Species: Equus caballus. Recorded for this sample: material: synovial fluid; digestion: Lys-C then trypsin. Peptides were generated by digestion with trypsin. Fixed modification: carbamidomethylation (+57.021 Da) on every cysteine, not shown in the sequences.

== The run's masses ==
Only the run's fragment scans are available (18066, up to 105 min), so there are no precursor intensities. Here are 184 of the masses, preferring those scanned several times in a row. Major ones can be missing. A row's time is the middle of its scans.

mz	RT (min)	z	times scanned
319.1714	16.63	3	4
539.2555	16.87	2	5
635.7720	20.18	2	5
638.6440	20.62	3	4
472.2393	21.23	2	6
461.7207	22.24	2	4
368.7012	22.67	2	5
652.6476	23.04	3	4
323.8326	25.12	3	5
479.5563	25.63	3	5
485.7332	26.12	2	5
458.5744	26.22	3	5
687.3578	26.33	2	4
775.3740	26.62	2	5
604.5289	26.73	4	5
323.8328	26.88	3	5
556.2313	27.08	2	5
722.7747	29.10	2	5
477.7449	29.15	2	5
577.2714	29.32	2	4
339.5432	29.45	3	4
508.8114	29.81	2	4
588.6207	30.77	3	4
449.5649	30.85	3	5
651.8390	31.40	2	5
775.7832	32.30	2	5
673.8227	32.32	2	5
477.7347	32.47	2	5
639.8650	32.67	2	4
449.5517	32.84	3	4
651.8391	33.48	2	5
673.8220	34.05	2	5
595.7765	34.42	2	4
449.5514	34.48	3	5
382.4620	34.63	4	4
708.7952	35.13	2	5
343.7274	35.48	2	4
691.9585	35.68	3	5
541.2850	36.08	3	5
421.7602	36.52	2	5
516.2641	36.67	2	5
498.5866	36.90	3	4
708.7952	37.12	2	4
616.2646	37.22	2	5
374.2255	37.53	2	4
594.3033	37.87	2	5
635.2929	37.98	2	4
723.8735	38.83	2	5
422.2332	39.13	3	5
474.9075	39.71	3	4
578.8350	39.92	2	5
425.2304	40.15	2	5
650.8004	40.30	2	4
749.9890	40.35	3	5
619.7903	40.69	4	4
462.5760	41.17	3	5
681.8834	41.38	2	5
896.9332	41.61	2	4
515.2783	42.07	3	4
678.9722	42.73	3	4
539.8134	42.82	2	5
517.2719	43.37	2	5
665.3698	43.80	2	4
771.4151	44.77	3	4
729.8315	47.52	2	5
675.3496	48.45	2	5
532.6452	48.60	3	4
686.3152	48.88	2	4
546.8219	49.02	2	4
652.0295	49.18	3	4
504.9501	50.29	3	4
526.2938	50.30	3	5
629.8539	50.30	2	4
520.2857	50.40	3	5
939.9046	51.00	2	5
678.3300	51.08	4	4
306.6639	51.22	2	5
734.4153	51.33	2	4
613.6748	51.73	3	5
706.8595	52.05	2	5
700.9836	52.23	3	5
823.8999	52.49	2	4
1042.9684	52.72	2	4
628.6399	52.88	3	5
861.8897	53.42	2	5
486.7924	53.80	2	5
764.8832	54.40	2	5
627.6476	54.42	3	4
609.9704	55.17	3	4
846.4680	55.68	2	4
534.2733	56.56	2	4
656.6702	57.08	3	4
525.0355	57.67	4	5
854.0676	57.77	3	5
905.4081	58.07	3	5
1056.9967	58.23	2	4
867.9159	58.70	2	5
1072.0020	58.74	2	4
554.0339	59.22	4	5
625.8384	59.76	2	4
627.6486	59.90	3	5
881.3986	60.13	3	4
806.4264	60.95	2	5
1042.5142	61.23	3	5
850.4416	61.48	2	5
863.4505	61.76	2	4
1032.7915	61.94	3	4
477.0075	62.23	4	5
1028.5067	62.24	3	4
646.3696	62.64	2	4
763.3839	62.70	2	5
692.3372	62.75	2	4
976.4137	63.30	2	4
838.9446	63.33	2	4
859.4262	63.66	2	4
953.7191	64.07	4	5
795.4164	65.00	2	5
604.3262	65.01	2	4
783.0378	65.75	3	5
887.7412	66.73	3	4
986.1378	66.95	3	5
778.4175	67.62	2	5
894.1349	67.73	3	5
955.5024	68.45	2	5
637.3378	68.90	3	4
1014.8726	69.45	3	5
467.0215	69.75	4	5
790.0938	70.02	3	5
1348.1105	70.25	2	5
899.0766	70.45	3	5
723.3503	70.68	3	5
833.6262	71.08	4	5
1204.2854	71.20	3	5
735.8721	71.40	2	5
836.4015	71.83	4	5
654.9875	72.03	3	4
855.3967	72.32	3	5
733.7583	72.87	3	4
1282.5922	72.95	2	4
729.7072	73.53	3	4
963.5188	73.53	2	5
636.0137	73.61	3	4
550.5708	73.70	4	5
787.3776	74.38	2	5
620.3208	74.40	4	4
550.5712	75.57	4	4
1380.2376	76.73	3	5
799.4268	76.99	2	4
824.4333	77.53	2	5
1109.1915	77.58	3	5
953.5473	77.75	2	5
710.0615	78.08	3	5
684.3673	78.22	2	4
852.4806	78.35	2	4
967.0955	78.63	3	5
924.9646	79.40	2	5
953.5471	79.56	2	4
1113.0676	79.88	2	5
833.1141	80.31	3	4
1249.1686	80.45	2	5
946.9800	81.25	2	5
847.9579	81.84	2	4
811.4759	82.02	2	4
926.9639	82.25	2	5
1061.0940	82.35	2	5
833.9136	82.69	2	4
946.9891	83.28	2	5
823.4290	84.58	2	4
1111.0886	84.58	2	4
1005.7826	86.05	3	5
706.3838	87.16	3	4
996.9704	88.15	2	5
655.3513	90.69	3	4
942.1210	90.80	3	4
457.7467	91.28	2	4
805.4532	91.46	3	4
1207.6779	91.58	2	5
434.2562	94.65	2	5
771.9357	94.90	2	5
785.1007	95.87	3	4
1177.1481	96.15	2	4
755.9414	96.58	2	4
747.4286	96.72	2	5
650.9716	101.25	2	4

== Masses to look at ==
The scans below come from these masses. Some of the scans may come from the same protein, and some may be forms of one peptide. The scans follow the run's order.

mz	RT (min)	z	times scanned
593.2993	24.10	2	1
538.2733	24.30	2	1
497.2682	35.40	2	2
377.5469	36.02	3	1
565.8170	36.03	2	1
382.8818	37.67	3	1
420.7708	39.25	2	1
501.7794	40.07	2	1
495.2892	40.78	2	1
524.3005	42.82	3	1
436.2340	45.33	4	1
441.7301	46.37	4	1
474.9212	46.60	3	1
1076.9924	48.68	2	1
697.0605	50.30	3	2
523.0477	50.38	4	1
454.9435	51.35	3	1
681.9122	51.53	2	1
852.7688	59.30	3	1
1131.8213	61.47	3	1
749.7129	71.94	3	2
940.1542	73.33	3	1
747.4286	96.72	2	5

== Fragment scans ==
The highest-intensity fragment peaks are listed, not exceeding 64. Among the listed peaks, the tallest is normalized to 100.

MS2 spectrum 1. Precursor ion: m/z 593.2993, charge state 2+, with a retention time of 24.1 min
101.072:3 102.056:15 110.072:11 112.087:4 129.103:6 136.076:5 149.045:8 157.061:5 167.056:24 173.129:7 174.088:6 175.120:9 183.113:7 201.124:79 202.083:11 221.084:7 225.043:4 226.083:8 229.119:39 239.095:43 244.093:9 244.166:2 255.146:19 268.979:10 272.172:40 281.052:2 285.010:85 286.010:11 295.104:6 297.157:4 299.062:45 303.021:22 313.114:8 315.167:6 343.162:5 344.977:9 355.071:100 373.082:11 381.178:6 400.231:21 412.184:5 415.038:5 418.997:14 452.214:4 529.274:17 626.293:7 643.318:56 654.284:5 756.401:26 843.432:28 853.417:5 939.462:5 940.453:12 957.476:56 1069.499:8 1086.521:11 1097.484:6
Interpretation: VENSLNEQPR
Confidence: confident
From: a variant or close relative of Apolipoprotein B (APOB, A0A3Q2HRX3)
Marked peaks:
| m/z | ion |
|---|---|
| 101.072 | Imm-Q |
| 102.056 | Imm-E |
| 112.087 | Imm-R-NH3 |
| 174.088 | internal NS-CO |
| 175.120 | y1 |
| 201.124 | a2 |
| 202.083 | internal NS |
| 226.083 | internal EN-H2O |
| 229.119 | b2 |
| 244.093 | internal EN |
| 255.146 | y2-NH3 |
| 272.172 | y2 |
| 315.167 | a3 |
| 343.162 | b3 |
| 400.231 | y3 |
| 412.184 | b4-H2O |
| 529.274 | y4 |
| 626.293 | y5-NH3 |
| 643.318 | y5 |
| 756.401 | y6 |
| 843.432 | y7 |
| 939.462 | y8-H2O |
| 940.453 | y8-NH3 |
| 957.476 | y8 |
| 1069.499 | y9-NH3 |
| 1086.521 | y9 |

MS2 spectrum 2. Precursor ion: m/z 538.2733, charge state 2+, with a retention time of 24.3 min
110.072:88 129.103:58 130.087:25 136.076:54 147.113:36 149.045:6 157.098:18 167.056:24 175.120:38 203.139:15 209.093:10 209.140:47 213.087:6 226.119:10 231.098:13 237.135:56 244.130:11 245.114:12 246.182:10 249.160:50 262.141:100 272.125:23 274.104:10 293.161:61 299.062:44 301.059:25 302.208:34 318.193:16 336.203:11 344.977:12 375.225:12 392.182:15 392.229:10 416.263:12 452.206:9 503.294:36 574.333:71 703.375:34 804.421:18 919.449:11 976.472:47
Interpretation: VGDTEASAVAR
Confidence: confident
From: Alpha-1-B glycoprotein (A1BG, F6VJR6)
Marked peaks:
| m/z | ion |
|---|---|
| 129.103 | a2 |
| 157.098 | b2 |
| 175.120 | y1 |
| 244.130 | a3 |
| 272.125 | b3 |
| 274.104 | internal GDT |
| 416.263 | y4 |
| 503.294 | y5 |
| 574.333 | y6 |
| 703.375 | y7 |
| 804.421 | y8 |
| 919.449 | y9 |
| 976.472 | y10 |

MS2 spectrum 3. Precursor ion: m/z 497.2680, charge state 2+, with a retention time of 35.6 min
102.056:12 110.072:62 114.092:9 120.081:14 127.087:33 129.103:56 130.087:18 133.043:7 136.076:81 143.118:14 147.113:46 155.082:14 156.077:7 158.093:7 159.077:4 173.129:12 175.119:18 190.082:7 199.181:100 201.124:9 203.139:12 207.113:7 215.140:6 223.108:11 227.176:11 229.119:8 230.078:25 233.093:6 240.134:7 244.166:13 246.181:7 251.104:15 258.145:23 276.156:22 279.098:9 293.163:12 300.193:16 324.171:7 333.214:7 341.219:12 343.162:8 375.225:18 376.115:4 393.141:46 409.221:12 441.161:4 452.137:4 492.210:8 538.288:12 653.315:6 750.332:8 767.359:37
Interpretation: LINDYVEK
Confidence: confident
From: Serpin family A member 3 (SERPINA3, F6ZLR1)
Marked peaks:
| m/z | ion |
|---|---|
| 102.056 | Imm-E |
| 129.103 | y1-H2O |
| 130.087 | y1-NH3 |
| 136.076 | Imm-Y |
| 147.113 | y1 |
| 199.181 | a2 |
| 201.124 | internal VE-CO |
| 227.176 | b2 |
| 229.119 | internal VE |
| 230.078 | internal ND |
| 251.104 | internal DY-CO |
| 258.145 | y2-H2O |
| 276.156 | y2 |
| 279.098 | internal DY |
| 341.219 | b3 |
| 343.162 | internal IND |
| 375.225 | y3 |
| 393.141 | internal NDY |
| 492.210 | internal NDYV |
| 538.288 | y4 |
| 653.315 | y5 |
| 750.332 | y6-NH3 |
| 767.359 | y6 |

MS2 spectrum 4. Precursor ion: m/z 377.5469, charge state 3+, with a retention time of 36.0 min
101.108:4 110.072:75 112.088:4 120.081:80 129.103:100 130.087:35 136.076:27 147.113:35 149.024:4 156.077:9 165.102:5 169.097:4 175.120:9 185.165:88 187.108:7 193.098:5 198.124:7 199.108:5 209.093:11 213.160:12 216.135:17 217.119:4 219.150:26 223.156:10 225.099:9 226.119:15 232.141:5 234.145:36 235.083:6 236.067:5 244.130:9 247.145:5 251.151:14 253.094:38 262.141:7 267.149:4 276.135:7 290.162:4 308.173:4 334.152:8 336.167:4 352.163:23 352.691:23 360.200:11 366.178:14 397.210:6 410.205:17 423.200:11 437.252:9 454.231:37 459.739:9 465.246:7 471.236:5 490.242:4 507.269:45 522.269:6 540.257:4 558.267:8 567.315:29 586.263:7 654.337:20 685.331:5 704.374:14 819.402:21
Interpretation: VLVDHLGYSK
Confidence: confident
From: Apolipoprotein B (APOB, A0A3Q2HRX3)
Marked peaks:
| m/z | ion |
|---|---|
| 101.108 | Imm-K |
| 110.072 | Imm-H |
| 129.103 | y1-H2O |
| 130.087 | y1-NH3 |
| 136.076 | Imm-Y |
| 147.113 | y1 |
| 185.165 | a2 |
| 199.108 | y3^2 |
| 213.160 | b2 |
| 216.135 | y2-H2O |
| 217.119 | y2-NH3 |
| 223.156 | internal HL-CO |
| 225.099 | internal DH-CO |
| 234.145 | y2 |
| 251.151 | internal HL |
| 253.094 | internal DH |
| 308.173 | internal HLG |
| 352.163 | internal VDH |
| 352.691 | y6^2 |
| 366.178 | internal DHL |
| 397.210 | y3 |
| 410.205 | y7^2 |
| 423.200 | internal DHLG |
| 454.231 | y4 |
| 459.739 | y8^2 |
| 465.246 | internal LVDH |
| 471.236 | internal HLGY |
| 567.315 | y5 |
| 704.374 | y6 |
| 819.402 | y7 |

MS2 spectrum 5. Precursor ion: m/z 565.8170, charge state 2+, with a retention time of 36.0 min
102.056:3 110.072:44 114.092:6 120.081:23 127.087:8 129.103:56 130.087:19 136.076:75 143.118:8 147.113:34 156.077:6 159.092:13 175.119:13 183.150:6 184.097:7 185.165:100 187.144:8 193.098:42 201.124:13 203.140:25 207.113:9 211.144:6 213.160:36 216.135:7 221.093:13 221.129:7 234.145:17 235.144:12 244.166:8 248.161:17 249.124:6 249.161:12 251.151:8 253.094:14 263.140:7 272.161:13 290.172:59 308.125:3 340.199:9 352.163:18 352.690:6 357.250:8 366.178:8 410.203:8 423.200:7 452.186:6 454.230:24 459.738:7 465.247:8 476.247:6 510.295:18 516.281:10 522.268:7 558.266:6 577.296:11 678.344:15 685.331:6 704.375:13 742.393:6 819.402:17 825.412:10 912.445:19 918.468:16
The same neutral mass as scan 4, at another charge and at about the same time. The peaks in common include scan 4's y1, y2, y4, y6, y6^2, y7, y7^2 and y8^2.
Interpretation: VLVDHLGYSK
Confidence: confident
From: Apolipoprotein B (APOB, A0A3Q2HRX3)
Marked peaks:
| m/z | ion |
|---|---|
| 110.072 | Imm-H |
| 129.103 | y1-H2O |
| 130.087 | y1-NH3 |
| 136.076 | Imm-Y |
| 147.113 | y1 |
| 185.165 | a2 |
| 193.098 | internal GY-CO |
| 213.160 | b2 |
| 216.135 | y2-H2O |
| 221.093 | internal GY |
| 234.145 | y2 |
| 251.151 | internal HL |
| 253.094 | internal DH |
| 308.125 | internal GYS |
| 352.163 | internal VDH |
| 352.690 | y6^2 |
| 366.178 | internal DHL |
| 410.203 | y7^2 |
| 423.200 | internal DHLG |
| 454.230 | y4 |
| 459.738 | y8^2 |
| 465.247 | internal LVDH |
| 516.281 | y9^2 |
| 704.375 | y6 |
| 819.402 | y7 |
| 918.468 | y8 |

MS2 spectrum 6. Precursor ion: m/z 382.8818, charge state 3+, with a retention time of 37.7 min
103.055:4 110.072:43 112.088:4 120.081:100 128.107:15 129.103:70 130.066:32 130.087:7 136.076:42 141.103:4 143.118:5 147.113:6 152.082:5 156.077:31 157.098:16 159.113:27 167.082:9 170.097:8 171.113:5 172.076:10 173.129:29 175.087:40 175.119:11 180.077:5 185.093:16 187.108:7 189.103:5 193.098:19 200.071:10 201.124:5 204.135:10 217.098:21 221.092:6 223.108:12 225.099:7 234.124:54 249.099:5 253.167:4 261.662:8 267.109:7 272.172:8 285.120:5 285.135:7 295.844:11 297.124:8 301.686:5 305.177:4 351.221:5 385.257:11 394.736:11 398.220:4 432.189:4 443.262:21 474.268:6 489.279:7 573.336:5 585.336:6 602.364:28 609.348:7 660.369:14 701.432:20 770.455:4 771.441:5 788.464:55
Interpretation: NFPSVLREGK
Confidence: confident
From: Ig mu chain C region (IGHM, A0A3Q2H908)
Marked peaks:
| m/z | ion |
|---|---|
| 112.088 | Imm-R-NH3 |
| 120.081 | Imm-F |
| 129.103 | y1-H2O |
| 130.087 | y1-NH3 |
| 147.113 | y1 |
| 187.108 | y2-NH3 |
| 204.135 | y2 |
| 234.124 | a2 |
| 295.844 | y8^3 |
| 301.686 | y5^2 |
| 351.221 | y6^2 |
| 394.736 | y7^2 |
| 443.262 | y8^2 |
| 489.279 | y4 |
| 585.336 | y5-NH3 |
| 602.364 | y5 |
| 701.432 | y6 |
| 770.455 | y7-H2O |
| 771.441 | y7-NH3 |
| 788.464 | y7 |

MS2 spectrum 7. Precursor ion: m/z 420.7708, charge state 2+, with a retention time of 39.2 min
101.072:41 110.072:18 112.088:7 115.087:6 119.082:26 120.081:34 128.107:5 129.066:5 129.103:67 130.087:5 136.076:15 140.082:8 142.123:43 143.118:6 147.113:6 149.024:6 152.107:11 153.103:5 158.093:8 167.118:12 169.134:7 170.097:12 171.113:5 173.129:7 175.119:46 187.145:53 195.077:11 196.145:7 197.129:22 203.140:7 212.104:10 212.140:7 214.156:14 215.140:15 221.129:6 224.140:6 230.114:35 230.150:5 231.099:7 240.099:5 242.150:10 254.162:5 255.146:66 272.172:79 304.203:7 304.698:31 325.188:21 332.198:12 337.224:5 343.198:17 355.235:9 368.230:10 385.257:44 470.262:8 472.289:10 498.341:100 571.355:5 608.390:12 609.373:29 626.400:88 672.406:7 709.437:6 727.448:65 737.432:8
Interpretation: ITQLLPR
Confidence: confident
From: Apolipoprotein B (APOB, A0A3Q2HRX3)
Marked peaks:
| m/z | ion |
|---|---|
| 101.072 | Imm-Q |
| 112.088 | Imm-R-NH3 |
| 158.093 | y1-NH3 |
| 175.119 | y1 |
| 187.145 | a2 |
| 197.129 | b2-H2O |
| 212.104 | internal TQ-H2O |
| 214.156 | internal QL-CO |
| 215.140 | b2 |
| 230.114 | internal TQ |
| 242.150 | internal QL |
| 254.162 | y2-H2O |
| 255.146 | y2-NH3 |
| 272.172 | y2 |
| 325.188 | b3-H2O |
| 343.198 | b3 |
| 355.235 | internal QLL |
| 368.230 | y3-NH3 |
| 385.257 | y3 |
| 498.341 | y4 |
| 609.373 | y5-NH3 |
| 626.400 | y5 |
| 709.437 | y6-H2O |
| 727.448 | y6 |

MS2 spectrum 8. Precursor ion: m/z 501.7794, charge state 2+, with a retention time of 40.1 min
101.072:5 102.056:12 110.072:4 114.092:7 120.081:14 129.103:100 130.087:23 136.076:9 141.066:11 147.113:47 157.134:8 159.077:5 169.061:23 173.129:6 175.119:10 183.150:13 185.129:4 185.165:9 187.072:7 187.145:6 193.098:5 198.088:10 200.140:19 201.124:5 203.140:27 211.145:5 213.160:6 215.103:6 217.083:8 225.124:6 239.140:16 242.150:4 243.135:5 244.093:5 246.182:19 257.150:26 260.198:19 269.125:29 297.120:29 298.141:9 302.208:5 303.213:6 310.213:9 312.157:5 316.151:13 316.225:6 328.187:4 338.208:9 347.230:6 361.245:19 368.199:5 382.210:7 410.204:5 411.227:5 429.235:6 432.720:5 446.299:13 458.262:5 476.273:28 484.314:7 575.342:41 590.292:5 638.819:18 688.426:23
Interpretation: EGGALVDTLK
Confidence: confident
From: Apolipoprotein B (APOB, A0A3Q2HRX3)
Marked peaks:
| m/z | ion |
|---|---|
| 102.056 | a1 |
| 129.103 | y1-H2O |
| 130.087 | y1-NH3 |
| 147.113 | y1 |
| 159.077 | a2 |
| 169.061 | b2-H2O |
| 187.072 | b2 |
| 242.150 | internal GAL |
| 244.093 | b3 |
| 260.198 | y2 |
| 297.120 | b4-H2O |
| 298.141 | internal VDT-H2O |
| 316.151 | internal VDT |
| 328.187 | internal LVD |
| 361.245 | y3 |
| 410.204 | b5-H2O |
| 429.235 | internal LVDT |
| 458.262 | y4-H2O |
| 476.273 | y4 |
| 575.342 | y5 |
| 688.426 | y6 |

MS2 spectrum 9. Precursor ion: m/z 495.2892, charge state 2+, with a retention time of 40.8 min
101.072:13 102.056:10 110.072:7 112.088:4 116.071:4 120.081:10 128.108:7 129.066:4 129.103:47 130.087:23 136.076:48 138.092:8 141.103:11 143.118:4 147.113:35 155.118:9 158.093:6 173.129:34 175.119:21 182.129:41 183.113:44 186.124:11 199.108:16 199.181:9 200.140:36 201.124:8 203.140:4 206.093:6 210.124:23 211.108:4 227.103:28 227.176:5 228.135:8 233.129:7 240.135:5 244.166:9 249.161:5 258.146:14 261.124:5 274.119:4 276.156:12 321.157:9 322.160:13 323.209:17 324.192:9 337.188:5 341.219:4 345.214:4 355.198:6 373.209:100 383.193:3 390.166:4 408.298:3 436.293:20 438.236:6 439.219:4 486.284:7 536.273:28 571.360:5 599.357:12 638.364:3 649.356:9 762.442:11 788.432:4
Interpretation: QVLLYPEK
Confidence: confident
From: Apolipoprotein B (APOB, A0A3Q2HRX3)
Marked peaks:
| m/z | ion |
|---|---|
| 101.072 | a1 |
| 102.056 | Imm-E |
| 129.103 | y1-H2O |
| 130.087 | y1-NH3 |
| 136.076 | Imm-Y |
| 147.113 | y1 |
| 199.108 | internal PE-CO |
| 199.181 | internal LL-CO |
| 200.140 | a2 |
| 210.124 | b2-H2O |
| 211.108 | b2-NH3 |
| 227.103 | internal PE |
| 227.176 | internal LL |
| 228.135 | b2 |
| 233.129 | internal YP-CO |
| 258.146 | y2-H2O |
| 261.124 | internal YP |
| 276.156 | y2 |
| 323.209 | b3-H2O |
| 324.192 | b3-NH3 |
| 341.219 | b3 |
| 355.198 | y3-H2O |
| 373.209 | y3 |
| 390.166 | internal YPE |
| 436.293 | b4-H2O |
| 486.284 | precursor-H2O^2 |
| 536.273 | y4 |
| 599.357 | b5-H2O |
| 649.356 | y5 |
| 762.442 | y6 |

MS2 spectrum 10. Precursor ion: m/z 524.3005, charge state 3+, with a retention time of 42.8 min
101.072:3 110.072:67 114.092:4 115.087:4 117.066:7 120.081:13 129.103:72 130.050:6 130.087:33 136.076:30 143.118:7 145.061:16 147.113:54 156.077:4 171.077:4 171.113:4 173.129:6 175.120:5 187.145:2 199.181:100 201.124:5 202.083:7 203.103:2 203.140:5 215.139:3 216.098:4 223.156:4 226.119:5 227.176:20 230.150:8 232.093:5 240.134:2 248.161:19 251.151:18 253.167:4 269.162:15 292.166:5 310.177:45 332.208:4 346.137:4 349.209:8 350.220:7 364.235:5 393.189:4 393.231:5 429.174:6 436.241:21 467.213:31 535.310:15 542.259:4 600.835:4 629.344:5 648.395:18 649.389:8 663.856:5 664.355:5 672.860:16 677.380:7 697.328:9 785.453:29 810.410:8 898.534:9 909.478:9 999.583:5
Interpretation: LLSGSNTLHLVSTTK
Confidence: confident
From: Apolipoprotein B (APOB, A0A3Q2HRX3)
Marked peaks:
| m/z | ion |
|---|---|
| 110.072 | Imm-H |
| 117.066 | internal SG-CO |
| 129.103 | y1-H2O |
| 130.087 | y1-NH3 |
| 145.061 | internal SG |
| 147.113 | y1 |
| 173.129 | internal LS-CO |
| 187.145 | internal TL-CO |
| 199.181 | a2 |
| 201.124 | internal LS |
| 202.083 | internal SN |
| 203.103 | internal TT |
| 215.139 | internal TL |
| 216.098 | internal NT |
| 223.156 | internal LH-CO |
| 227.176 | b2 |
| 230.150 | y2-H2O |
| 232.093 | internal SGS |
| 248.161 | y2 |
| 251.151 | internal LH |
| 346.137 | internal SGSN |
| 349.209 | y3 |
| 350.220 | internal HLV |
| 364.235 | internal LHL |
| 393.231 | y7^2 |
| 436.241 | y4 |
| 535.310 | y5 |
| 600.835 | y11^2 |
| 629.344 | y12^2 |
| 648.395 | y6 |
| 663.856 | y13-H2O^2 |
| 664.355 | y13-H2O^2 iso1 |
| 672.860 | y13^2 |
| 785.453 | y7 |
| 898.534 | y8 |
| 999.583 | y9 |

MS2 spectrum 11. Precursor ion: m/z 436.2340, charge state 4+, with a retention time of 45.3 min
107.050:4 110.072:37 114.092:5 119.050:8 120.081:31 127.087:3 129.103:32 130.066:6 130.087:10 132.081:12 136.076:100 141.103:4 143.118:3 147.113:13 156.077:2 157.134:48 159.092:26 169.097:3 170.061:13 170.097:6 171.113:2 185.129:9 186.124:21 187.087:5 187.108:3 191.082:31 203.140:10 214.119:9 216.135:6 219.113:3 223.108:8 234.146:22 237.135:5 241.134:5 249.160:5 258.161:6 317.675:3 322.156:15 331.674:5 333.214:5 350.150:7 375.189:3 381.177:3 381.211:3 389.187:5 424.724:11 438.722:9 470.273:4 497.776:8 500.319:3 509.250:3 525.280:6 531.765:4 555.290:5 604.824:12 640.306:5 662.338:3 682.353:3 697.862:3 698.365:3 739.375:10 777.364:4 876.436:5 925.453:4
Interpretation: ALYWVDGRVPDHVSK
Confidence: confident
From: Apolipoprotein B (APOB, A0A3Q2HRX3)
Marked peaks:
| m/z | ion |
|---|---|
| 110.072 | Imm-H |
| 129.103 | y1-H2O |
| 130.087 | y1-NH3 |
| 136.076 | Imm-Y |
| 147.113 | y1 |
| 157.134 | a2 |
| 159.092 | Imm-W |
| 169.097 | internal VS-H2O |
| 185.129 | b2 |
| 187.108 | internal VS |
| 216.135 | y2-H2O |
| 234.146 | y2 |
| 237.135 | internal HV |
| 322.156 | internal YW-CO |
| 333.214 | y3 |
| 350.150 | internal YW |
| 470.273 | y4 |
| 497.776 | y9^2 |
| 555.290 | y10^2 |
| 604.824 | y11^2 |
| 682.353 | y6 |
| 697.862 | y12^2 |
| 698.365 | y12^2 iso1 |

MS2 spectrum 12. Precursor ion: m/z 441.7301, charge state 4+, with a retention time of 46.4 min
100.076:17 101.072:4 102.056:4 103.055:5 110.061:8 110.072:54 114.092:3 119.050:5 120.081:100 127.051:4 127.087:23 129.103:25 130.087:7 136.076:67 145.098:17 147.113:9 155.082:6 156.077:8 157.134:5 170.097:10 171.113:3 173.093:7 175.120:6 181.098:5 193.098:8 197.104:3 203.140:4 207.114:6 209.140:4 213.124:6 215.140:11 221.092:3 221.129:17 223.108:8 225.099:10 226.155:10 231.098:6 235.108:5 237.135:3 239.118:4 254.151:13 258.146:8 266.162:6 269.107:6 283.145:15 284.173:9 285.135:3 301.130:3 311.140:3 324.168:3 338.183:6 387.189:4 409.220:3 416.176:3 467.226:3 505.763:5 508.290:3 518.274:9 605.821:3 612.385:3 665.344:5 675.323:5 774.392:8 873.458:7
Interpretation: ATFYALSHVVNNYHK
Confidence: confident
From: Apolipoprotein B (APOB, A0A3Q2HRX3)
Marked peaks:
| m/z | ion |
|---|---|
| 110.072 | Imm-H |
| 120.081 | Imm-F |
| 129.103 | y1-H2O |
| 130.087 | y1-NH3 |
| 136.076 | Imm-Y |
| 145.098 | a2 |
| 147.113 | y1 |
| 155.082 | b2-H2O |
| 173.093 | b2 |
| 197.104 | internal SH-CO |
| 207.114 | internal YA-CO |
| 209.140 | internal HV-CO |
| 225.099 | internal SH |
| 235.108 | internal YA |
| 237.135 | internal HV |
| 266.162 | y2-H2O |
| 283.145 | internal FY-CO |
| 284.173 | y2 |
| 301.130 | internal YH |
| 311.140 | internal FY |
| 324.168 | internal SHV |
| 338.183 | internal LSH |
| 409.220 | internal ALSH |
| 505.763 | y8^2 |
| 605.821 | y10^2 |
| 675.323 | y5 |
| 774.392 | y6 |
| 873.458 | y7 |

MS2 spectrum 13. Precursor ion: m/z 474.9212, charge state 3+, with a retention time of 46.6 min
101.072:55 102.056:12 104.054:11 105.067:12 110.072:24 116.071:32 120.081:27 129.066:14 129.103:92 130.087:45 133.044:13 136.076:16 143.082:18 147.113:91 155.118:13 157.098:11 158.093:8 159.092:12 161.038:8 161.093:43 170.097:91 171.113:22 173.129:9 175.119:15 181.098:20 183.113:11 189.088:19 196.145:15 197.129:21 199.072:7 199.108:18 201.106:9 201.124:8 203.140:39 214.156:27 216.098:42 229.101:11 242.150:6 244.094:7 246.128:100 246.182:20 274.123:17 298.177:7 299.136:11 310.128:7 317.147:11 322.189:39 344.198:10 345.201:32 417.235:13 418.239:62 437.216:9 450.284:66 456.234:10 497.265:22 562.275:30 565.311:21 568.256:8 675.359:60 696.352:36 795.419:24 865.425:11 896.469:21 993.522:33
Interpretation: TSQLPTVMDFRK
Confidence: confident
From: Apolipoprotein B (APOB, A0A3Q2HRX3)
Marked peaks:
| m/z | ion |
|---|---|
| 101.072 | Imm-Q |
| 104.054 | Imm-M |
| 120.081 | Imm-F |
| 129.103 | y1-H2O |
| 130.087 | y1-NH3 |
| 147.113 | y1 |
| 161.093 | a2 |
| 189.088 | b2 |
| 298.177 | internal PTV |
| 299.136 | b3-H2O |
| 317.147 | b3 |
| 450.284 | y3 |
| 497.265 | y8^2 |
| 565.311 | y4 |
| 696.352 | y5 |
| 795.419 | y6 |
| 896.469 | y7 |
| 993.522 | y8 |

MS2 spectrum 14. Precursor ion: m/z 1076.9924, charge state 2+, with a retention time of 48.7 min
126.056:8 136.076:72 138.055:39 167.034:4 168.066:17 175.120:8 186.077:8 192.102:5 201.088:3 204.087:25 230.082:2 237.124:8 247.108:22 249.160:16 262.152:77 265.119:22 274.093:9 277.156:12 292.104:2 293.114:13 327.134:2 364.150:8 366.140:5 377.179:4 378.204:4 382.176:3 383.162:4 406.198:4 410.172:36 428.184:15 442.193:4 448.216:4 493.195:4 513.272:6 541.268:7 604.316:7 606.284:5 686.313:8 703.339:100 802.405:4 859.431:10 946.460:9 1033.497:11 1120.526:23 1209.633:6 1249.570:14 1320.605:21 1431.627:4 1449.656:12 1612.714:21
Interpretation: YTYIYEAESSSGVPGTADSR
Confidence: confident
From: Apolipoprotein B (APOB, A0A3Q2HRX3)
Marked peaks:
| m/z | ion |
|---|---|
| 136.076 | Imm-Y |
| 175.120 | y1 |
| 201.088 | internal EA |
| 237.124 | a2 |
| 247.108 | b2-H2O |
| 249.160 | internal YI-CO |
| 262.152 | y2 |
| 265.119 | b2 |
| 277.156 | internal YI |
| 293.114 | internal YE |
| 364.150 | internal YEA |
| 377.179 | y3 |
| 378.204 | internal TYI |
| 406.198 | internal IYE |
| 410.172 | b3-H2O |
| 428.184 | b3 |
| 442.193 | internal PGTAD |
| 448.216 | y4 |
| 493.195 | internal YEAE |
| 513.272 | a4 |
| 541.268 | b4 |
| 606.284 | y6 |
| 703.339 | y7 |
| 802.405 | y8 |
| 859.431 | y9 |
| 946.460 | y10 |
| 1033.497 | y11 |
| 1120.526 | y12 |
| 1249.570 | y13 |
| 1320.605 | y14 |
| 1431.627 | y15-H2O |
| 1449.656 | y15 |
| 1612.714 | y16 |

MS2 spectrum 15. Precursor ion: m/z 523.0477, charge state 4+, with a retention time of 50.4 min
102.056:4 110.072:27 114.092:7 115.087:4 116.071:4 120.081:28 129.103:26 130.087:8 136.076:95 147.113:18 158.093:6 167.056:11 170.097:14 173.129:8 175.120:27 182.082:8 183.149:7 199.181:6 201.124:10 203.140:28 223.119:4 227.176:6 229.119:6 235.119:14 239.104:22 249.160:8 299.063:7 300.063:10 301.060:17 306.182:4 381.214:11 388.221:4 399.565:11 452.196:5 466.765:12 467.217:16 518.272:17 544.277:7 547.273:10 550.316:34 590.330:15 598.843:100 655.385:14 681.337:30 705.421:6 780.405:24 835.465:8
Interpretation: HPPSVYVLPPTREQLSLR
Confidence: probable
From: Ig mu chain C region (IGHM, A0A3Q2H908)
Marked peaks:
| m/z | ion |
|---|---|
| 102.056 | Imm-E |
| 110.072 | Imm-H |
| 136.076 | Imm-Y |
| 158.093 | y1-NH3 |
| 173.129 | internal LS-CO |
| 175.120 | y1 |
| 201.124 | internal LS |
| 235.119 | b2 |
| 381.214 | internal PPSV |
| 399.565 | y10^3 |
| 518.272 | b5 |
| 544.277 | internal PPSVY |
| 550.316 | y9^2 |
| 590.330 | y10-NH3^2 |
| 598.843 | y10^2 |
| 655.385 | y11^2 |
| 681.337 | b6 |
| 780.405 | b7 |

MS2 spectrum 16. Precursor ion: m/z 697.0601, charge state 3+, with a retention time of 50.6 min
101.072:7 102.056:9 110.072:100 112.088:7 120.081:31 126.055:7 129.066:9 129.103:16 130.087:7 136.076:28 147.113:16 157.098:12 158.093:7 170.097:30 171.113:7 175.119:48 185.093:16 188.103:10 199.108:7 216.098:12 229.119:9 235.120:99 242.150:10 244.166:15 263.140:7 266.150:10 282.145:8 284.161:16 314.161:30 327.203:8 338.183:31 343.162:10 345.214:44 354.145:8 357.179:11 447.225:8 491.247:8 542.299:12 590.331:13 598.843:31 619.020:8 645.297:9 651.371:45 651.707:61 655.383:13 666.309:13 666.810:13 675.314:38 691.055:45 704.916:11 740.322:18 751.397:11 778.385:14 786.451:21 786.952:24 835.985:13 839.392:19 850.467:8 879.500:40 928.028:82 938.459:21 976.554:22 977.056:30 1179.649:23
Same neutral mass as scan 15, at another charge and at about the same time. Shared peaks include scan 15's b2, y1, y10^2 and y11^2.
Interpretation: HPPSVYVLPPTREQLSLR
Confidence: confident
From: Ig mu chain C region (IGHM, A0A3Q2H908)
Marked peaks:
| m/z | ion |
|---|---|
| 101.072 | Imm-Q |
| 102.056 | Imm-E |
| 110.072 | Imm-H |
| 112.088 | Imm-R-NH3 |
| 136.076 | Imm-Y |
| 157.098 | internal PS-CO |
| 158.093 | y1-NH3 |
| 171.113 | internal PT-CO |
| 175.119 | y1 |
| 185.093 | internal PS |
| 199.108 | internal PT |
| 235.120 | b2 |
| 263.140 | internal VY |
| 266.150 | internal PSV-H2O |
| 282.145 | internal PPS |
| 284.161 | internal PSV |
| 314.161 | b3-H2O |
| 447.225 | internal PSVY |
| 590.331 | y10-NH3^2 |
| 598.843 | y10^2 |
| 619.020 | y16^3 |
| 651.371 | y17^3 |
| 651.707 | y17^3 iso1 |
| 655.383 | y11^2 |
| 691.055 | precursor-H2O^3 |
| 704.916 | y12^2 |
| 786.451 | y13^2 |
| 786.952 | y13^2 iso1 |
| 835.985 | y14^2 |
| 879.500 | y15^2 |
| 928.028 | y16^2 |
| 976.554 | y17^2 |
| 977.056 | y17^2 iso1 |
| 1179.649 | y10-NH3 |
Probably co-isolated: GAIDVVVGETDYR (2+), giving b2 129.066, b3 242.150, y2 338.183, b4 357.179, y6 740.322, y7 839.392, y8 938.459

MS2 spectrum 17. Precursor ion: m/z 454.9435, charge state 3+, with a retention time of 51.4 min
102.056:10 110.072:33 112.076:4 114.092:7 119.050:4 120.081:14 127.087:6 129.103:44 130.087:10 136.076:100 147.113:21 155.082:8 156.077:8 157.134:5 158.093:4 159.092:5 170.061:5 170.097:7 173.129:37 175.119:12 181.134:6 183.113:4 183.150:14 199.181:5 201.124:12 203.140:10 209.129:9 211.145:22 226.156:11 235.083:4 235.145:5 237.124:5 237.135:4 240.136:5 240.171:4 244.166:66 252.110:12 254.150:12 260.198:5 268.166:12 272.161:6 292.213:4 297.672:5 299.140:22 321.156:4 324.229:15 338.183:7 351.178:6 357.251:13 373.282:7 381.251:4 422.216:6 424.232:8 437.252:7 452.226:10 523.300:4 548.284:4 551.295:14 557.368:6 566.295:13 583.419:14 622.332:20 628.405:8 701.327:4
Interpretation: SLNHVAIASILPK
Confidence: confident
From: Apolipoprotein B (APOB, A0A3Q2HRX3)
Marked peaks:
| m/z | ion |
|---|---|
| 110.072 | Imm-H |
| 129.103 | y1-H2O |
| 130.087 | y1-NH3 |
| 147.113 | y1 |
| 173.129 | a2 |
| 183.113 | b2-H2O |
| 201.124 | b2 |
| 226.156 | y2-H2O |
| 244.166 | y2 |
| 254.150 | internal IAS-H2O |
| 272.161 | internal IAS |
| 324.229 | internal ILP |
| 351.178 | internal NHV |
| 357.251 | y3 |
| 422.216 | internal NHVA |
| 424.232 | a4 |
| 452.226 | b4 |
| 523.300 | a5 |
| 551.295 | b5 |
| 557.368 | y5 |
| 622.332 | b6 |
| 628.405 | y6 |

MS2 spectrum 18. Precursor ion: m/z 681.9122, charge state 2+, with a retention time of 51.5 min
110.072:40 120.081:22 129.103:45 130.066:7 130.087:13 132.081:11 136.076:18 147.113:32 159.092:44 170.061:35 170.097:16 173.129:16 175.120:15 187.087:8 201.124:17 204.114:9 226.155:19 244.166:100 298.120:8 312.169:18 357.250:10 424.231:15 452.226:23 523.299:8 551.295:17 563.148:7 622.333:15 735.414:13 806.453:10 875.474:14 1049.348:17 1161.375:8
Same neutral mass as scan 17, at another charge and at about the same time. The peaks in common include that scan's b2, b4, b5, b6, y1, y2 and y3.
Interpretation: SLNHVAIASILPK
Confidence: confident
From: Apolipoprotein B (APOB, A0A3Q2HRX3)
Marked peaks:
| m/z | ion |
|---|---|
| 110.072 | Imm-H |
| 129.103 | y1-H2O |
| 130.087 | y1-NH3 |
| 147.113 | y1 |
| 173.129 | a2 |
| 201.124 | b2 |
| 226.155 | y2-H2O |
| 244.166 | y2 |
| 357.250 | y3 |
| 424.231 | a4 |
| 452.226 | b4 |
| 523.299 | a5 |
| 551.295 | b5 |
| 622.333 | b6 |
| 735.414 | b7 |
| 806.453 | b8 |
| 875.474 | b9-H2O |

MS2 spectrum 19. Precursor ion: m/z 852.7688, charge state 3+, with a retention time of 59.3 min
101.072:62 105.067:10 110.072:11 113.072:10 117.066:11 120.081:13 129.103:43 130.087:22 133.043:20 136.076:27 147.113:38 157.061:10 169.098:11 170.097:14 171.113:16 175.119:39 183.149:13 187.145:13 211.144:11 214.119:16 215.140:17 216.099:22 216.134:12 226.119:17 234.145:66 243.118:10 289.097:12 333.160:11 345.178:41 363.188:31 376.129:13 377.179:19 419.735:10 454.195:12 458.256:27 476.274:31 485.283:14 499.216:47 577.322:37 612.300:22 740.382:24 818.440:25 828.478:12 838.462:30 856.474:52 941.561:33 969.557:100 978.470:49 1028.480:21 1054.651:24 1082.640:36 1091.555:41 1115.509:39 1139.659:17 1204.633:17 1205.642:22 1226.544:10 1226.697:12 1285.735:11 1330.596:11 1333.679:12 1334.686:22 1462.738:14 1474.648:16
Interpretation: GMIRPLSTLIGSSQSCQYTLESK
Confidence: confident
From: Apolipoprotein B (APOB, A0A3Q2HRX3)
Marked peaks:
| m/z | ion |
|---|---|
| 101.072 | Imm-Q |
| 129.103 | y1-H2O |
| 130.087 | y1-NH3 |
| 133.043 | Imm-C(cam) |
| 136.076 | Imm-Y |
| 147.113 | y1 |
| 171.113 | internal IG |
| 183.149 | internal PL-CO |
| 187.145 | internal TL-CO |
| 211.144 | internal PL |
| 215.140 | internal TL |
| 216.099 | internal SQ |
| 216.134 | y2-H2O |
| 234.145 | y2 |
| 289.097 | internal CQ |
| 345.178 | y3-H2O |
| 363.188 | y3 |
| 376.129 | internal QSC |
| 419.735 | b8-H2O^2 |
| 458.256 | b4 |
| 476.274 | y4 |
| 485.283 | b9^2 |
| 577.322 | y5 |
| 740.382 | y6 |
| 828.478 | a8 |
| 838.462 | b8-H2O |
| 856.474 | b8 |
| 941.561 | a9 |
| 969.557 | b9 |
| 1028.480 | y8 |
| 1054.651 | a10 |
| 1082.640 | b10 |
| 1115.509 | y9 |
| 1139.659 | b11 |
| 1226.544 | y10-NH3 |
| 1226.697 | b12 |
| 1330.596 | y11 |
| 1474.648 | y13 |

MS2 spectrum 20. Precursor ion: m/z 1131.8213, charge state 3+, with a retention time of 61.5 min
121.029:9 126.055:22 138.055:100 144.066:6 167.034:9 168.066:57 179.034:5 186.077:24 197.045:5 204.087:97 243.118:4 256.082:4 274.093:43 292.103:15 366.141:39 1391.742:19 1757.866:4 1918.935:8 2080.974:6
Interpretation: no peptide assigned

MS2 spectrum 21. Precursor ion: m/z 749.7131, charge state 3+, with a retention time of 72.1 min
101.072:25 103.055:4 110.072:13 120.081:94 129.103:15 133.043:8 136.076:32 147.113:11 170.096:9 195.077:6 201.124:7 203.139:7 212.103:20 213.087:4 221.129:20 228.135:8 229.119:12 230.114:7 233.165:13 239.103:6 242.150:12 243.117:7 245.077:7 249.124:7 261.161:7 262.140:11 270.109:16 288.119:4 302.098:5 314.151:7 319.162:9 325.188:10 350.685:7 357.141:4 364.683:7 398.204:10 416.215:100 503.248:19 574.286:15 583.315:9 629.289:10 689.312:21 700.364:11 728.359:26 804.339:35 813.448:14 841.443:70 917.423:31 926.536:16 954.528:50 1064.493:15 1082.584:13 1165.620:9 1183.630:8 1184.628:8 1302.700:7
Interpretation: DEVREVLLQTFLDDASPGDK
Confidence: confident
From: Apolipoprotein B (APOB, A0A3Q2HRX3)
Marked peaks:
| m/z | ion |
|---|---|
| 101.072 | Imm-Q |
| 120.081 | Imm-F |
| 129.103 | y1-H2O |
| 147.113 | y1 |
| 201.124 | internal EV-CO |
| 212.103 | internal QT-H2O |
| 221.129 | internal TF-CO |
| 229.119 | internal EV |
| 230.114 | internal QT |
| 233.165 | internal FL-CO |
| 242.150 | internal LQ |
| 245.077 | b2 |
| 249.124 | internal TF |
| 261.161 | internal FL |
| 262.140 | y2 |
| 270.109 | internal PGD |
| 302.098 | internal DDA |
| 319.162 | y3 |
| 357.141 | internal SPGD |
| 364.683 | b6^2 |
| 398.204 | y4-H2O |
| 416.215 | y4 |
| 503.248 | y5 |
| 574.286 | y6 |
| 583.315 | b10-H2O^2 |
| 629.289 | b5 |
| 689.312 | y7 |
| 700.364 | a6 |
| 728.359 | b6 |
| 804.339 | y8 |
| 813.448 | a7 |
| 841.443 | b7 |
| 917.423 | y9 |
| 926.536 | a8 |
| 954.528 | b8 |
| 1064.493 | y10 |
| 1082.584 | b9 |
| 1165.620 | b10-H2O |
| 1183.630 | b10 |
| 1184.628 | b10 iso1 |

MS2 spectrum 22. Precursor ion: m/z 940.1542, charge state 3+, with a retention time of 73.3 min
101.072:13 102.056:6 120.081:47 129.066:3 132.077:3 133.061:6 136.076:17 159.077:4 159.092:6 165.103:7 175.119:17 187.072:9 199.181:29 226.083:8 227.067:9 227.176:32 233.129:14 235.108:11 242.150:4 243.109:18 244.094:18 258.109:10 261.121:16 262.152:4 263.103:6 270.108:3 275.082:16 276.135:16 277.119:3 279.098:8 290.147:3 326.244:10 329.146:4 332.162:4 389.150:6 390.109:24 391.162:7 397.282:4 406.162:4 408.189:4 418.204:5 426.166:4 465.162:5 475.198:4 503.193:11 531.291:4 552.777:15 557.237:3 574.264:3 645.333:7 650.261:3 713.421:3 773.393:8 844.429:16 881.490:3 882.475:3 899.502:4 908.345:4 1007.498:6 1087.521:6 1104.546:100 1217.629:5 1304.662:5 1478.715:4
Interpretation: LIVATNTWLQEASSSLPYAQNLQDR
Confidence: confident
From: Apolipoprotein B (APOB, A0A3Q2HRX3)
Marked peaks:
| m/z | ion |
|---|---|
| 101.072 | Imm-Q |
| 102.056 | Imm-E |
| 136.076 | Imm-Y |
| 159.077 | internal AS |
| 159.092 | Imm-W |
| 175.119 | y1 |
| 199.181 | a2 |
| 227.176 | b2 |
| 235.108 | internal YA |
| 242.150 | internal LQ |
| 243.109 | internal QN |
| 244.094 | internal QD |
| 258.109 | internal QE |
| 290.147 | y2 |
| 326.244 | b3 |
| 329.146 | internal QEA |
| 332.162 | internal PYA |
| 397.282 | b4 |
| 418.204 | y3 |
| 531.291 | y4 |
| 552.777 | y9^2 |
| 574.264 | internal PYAQN |
| 645.333 | y5 |
| 713.421 | b7 |
| 773.393 | y6 |
| 844.429 | y7 |
| 881.490 | b8-H2O |
| 882.475 | b8-NH3 |
| 899.502 | b8 |
| 1007.498 | y8 |
| 1087.521 | y9-NH3 |
| 1104.546 | y9 |
| 1217.629 | y10 |
| 1304.662 | y11 |
| 1478.715 | y13 |

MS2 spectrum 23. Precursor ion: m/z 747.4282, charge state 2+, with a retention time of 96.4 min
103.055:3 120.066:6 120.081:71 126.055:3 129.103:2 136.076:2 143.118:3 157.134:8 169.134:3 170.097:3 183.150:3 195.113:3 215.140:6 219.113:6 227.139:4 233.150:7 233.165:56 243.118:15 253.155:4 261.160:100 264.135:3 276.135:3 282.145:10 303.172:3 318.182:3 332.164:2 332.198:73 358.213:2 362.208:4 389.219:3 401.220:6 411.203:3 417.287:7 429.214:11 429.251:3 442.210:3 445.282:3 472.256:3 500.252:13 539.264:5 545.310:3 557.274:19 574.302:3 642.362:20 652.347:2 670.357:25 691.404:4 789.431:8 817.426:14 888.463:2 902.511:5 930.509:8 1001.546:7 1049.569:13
Interpretation: IFAIPPSFAGIFLT
Confidence: likely
From: Ig mu chain C region (IGHM, A0A3Q2H908), if the peptide is right
Marked peaks:
| m/z | ion |
|---|---|
| 120.066 | y1 |
| 120.081 | Imm-F |
| 195.113 | internal PP |
| 215.140 | y2-H2O |
| 219.113 | internal FA |
| 233.150 | y2 |
| 233.165 | a2 |
| 261.160 | b2 |
| 264.135 | internal PPS-H2O |
| 276.135 | internal FAG |
| 282.145 | internal PPS |
| 318.182 | internal GIF |
| 332.164 | internal PSF |
| 332.198 | b3 |
| 362.208 | y3-H2O |
| 389.219 | internal FAGI |
| 417.287 | a4 |
| 429.214 | internal PPSF |
| 429.251 | internal FAIP |
| 445.282 | b4 |
| 500.252 | internal PPSFA |
| 557.274 | internal PPSFAG |
| 1001.546 | b10 |
| 1049.569 | y10 |

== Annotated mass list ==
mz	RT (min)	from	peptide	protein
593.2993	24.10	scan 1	VENSLNEQPR	a variant or close relative of APOB
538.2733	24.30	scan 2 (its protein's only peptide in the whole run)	VGDTEASAVAR	A1BG (rests on one peptide)
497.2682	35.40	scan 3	LINDYVEK	SERPINA3
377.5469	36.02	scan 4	VLVDHLGYSK	APOB
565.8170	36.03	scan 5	VLVDHLGYSK	APOB
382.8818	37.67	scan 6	NFPSVLREGK	IGHM
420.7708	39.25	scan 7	ITQLLPR	APOB
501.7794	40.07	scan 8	EGGALVDTLK	APOB
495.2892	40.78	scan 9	QVLLYPEK	APOB
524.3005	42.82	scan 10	LLSGSNTLHLVSTTK	APOB
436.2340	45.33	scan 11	ALYWVDGRVPDHVSK	APOB
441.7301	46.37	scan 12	ATFYALSHVVNNYHK	APOB
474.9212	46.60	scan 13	TSQLPTVMDFRK	APOB
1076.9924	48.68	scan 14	YTYIYEAESSSGVPGTADSR	APOB
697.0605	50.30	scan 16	HPPSVYVLPPTREQLSLR	IGHM
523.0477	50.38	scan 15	HPPSVYVLPPTREQLSLR	IGHM
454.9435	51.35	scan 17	SLNHVAIASILPK	APOB
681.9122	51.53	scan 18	SLNHVAIASILPK	APOB
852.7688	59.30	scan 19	GMIRPLSTLIGSSQSCQYTLESK	APOB
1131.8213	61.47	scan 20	no label	-
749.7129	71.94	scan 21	DEVREVLLQTFLDDASPGDK	APOB
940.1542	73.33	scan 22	LIVATNTWLQEASSSLPYAQNLQDR	APOB
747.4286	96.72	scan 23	IFAIPPSFAGIFLT (uncertain)	IGHM, if the peptide is right

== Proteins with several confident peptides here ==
- Scans 1, 4, 5, 7, 8, 9, 10, 11, 12, 13, 14, 17, 18, 19, 21 and 22: 14 peptides of Apolipoprotein B (APOB, A0A3Q2HRX3) or of its close relatives.
- Scans 6, 15 and 16: 2 peptides of Ig mu chain C region (IGHM, A0A3Q2H908). These scans cover residues 186-195 and 454-471 of its 601 residues. Scan 23 may belong here too.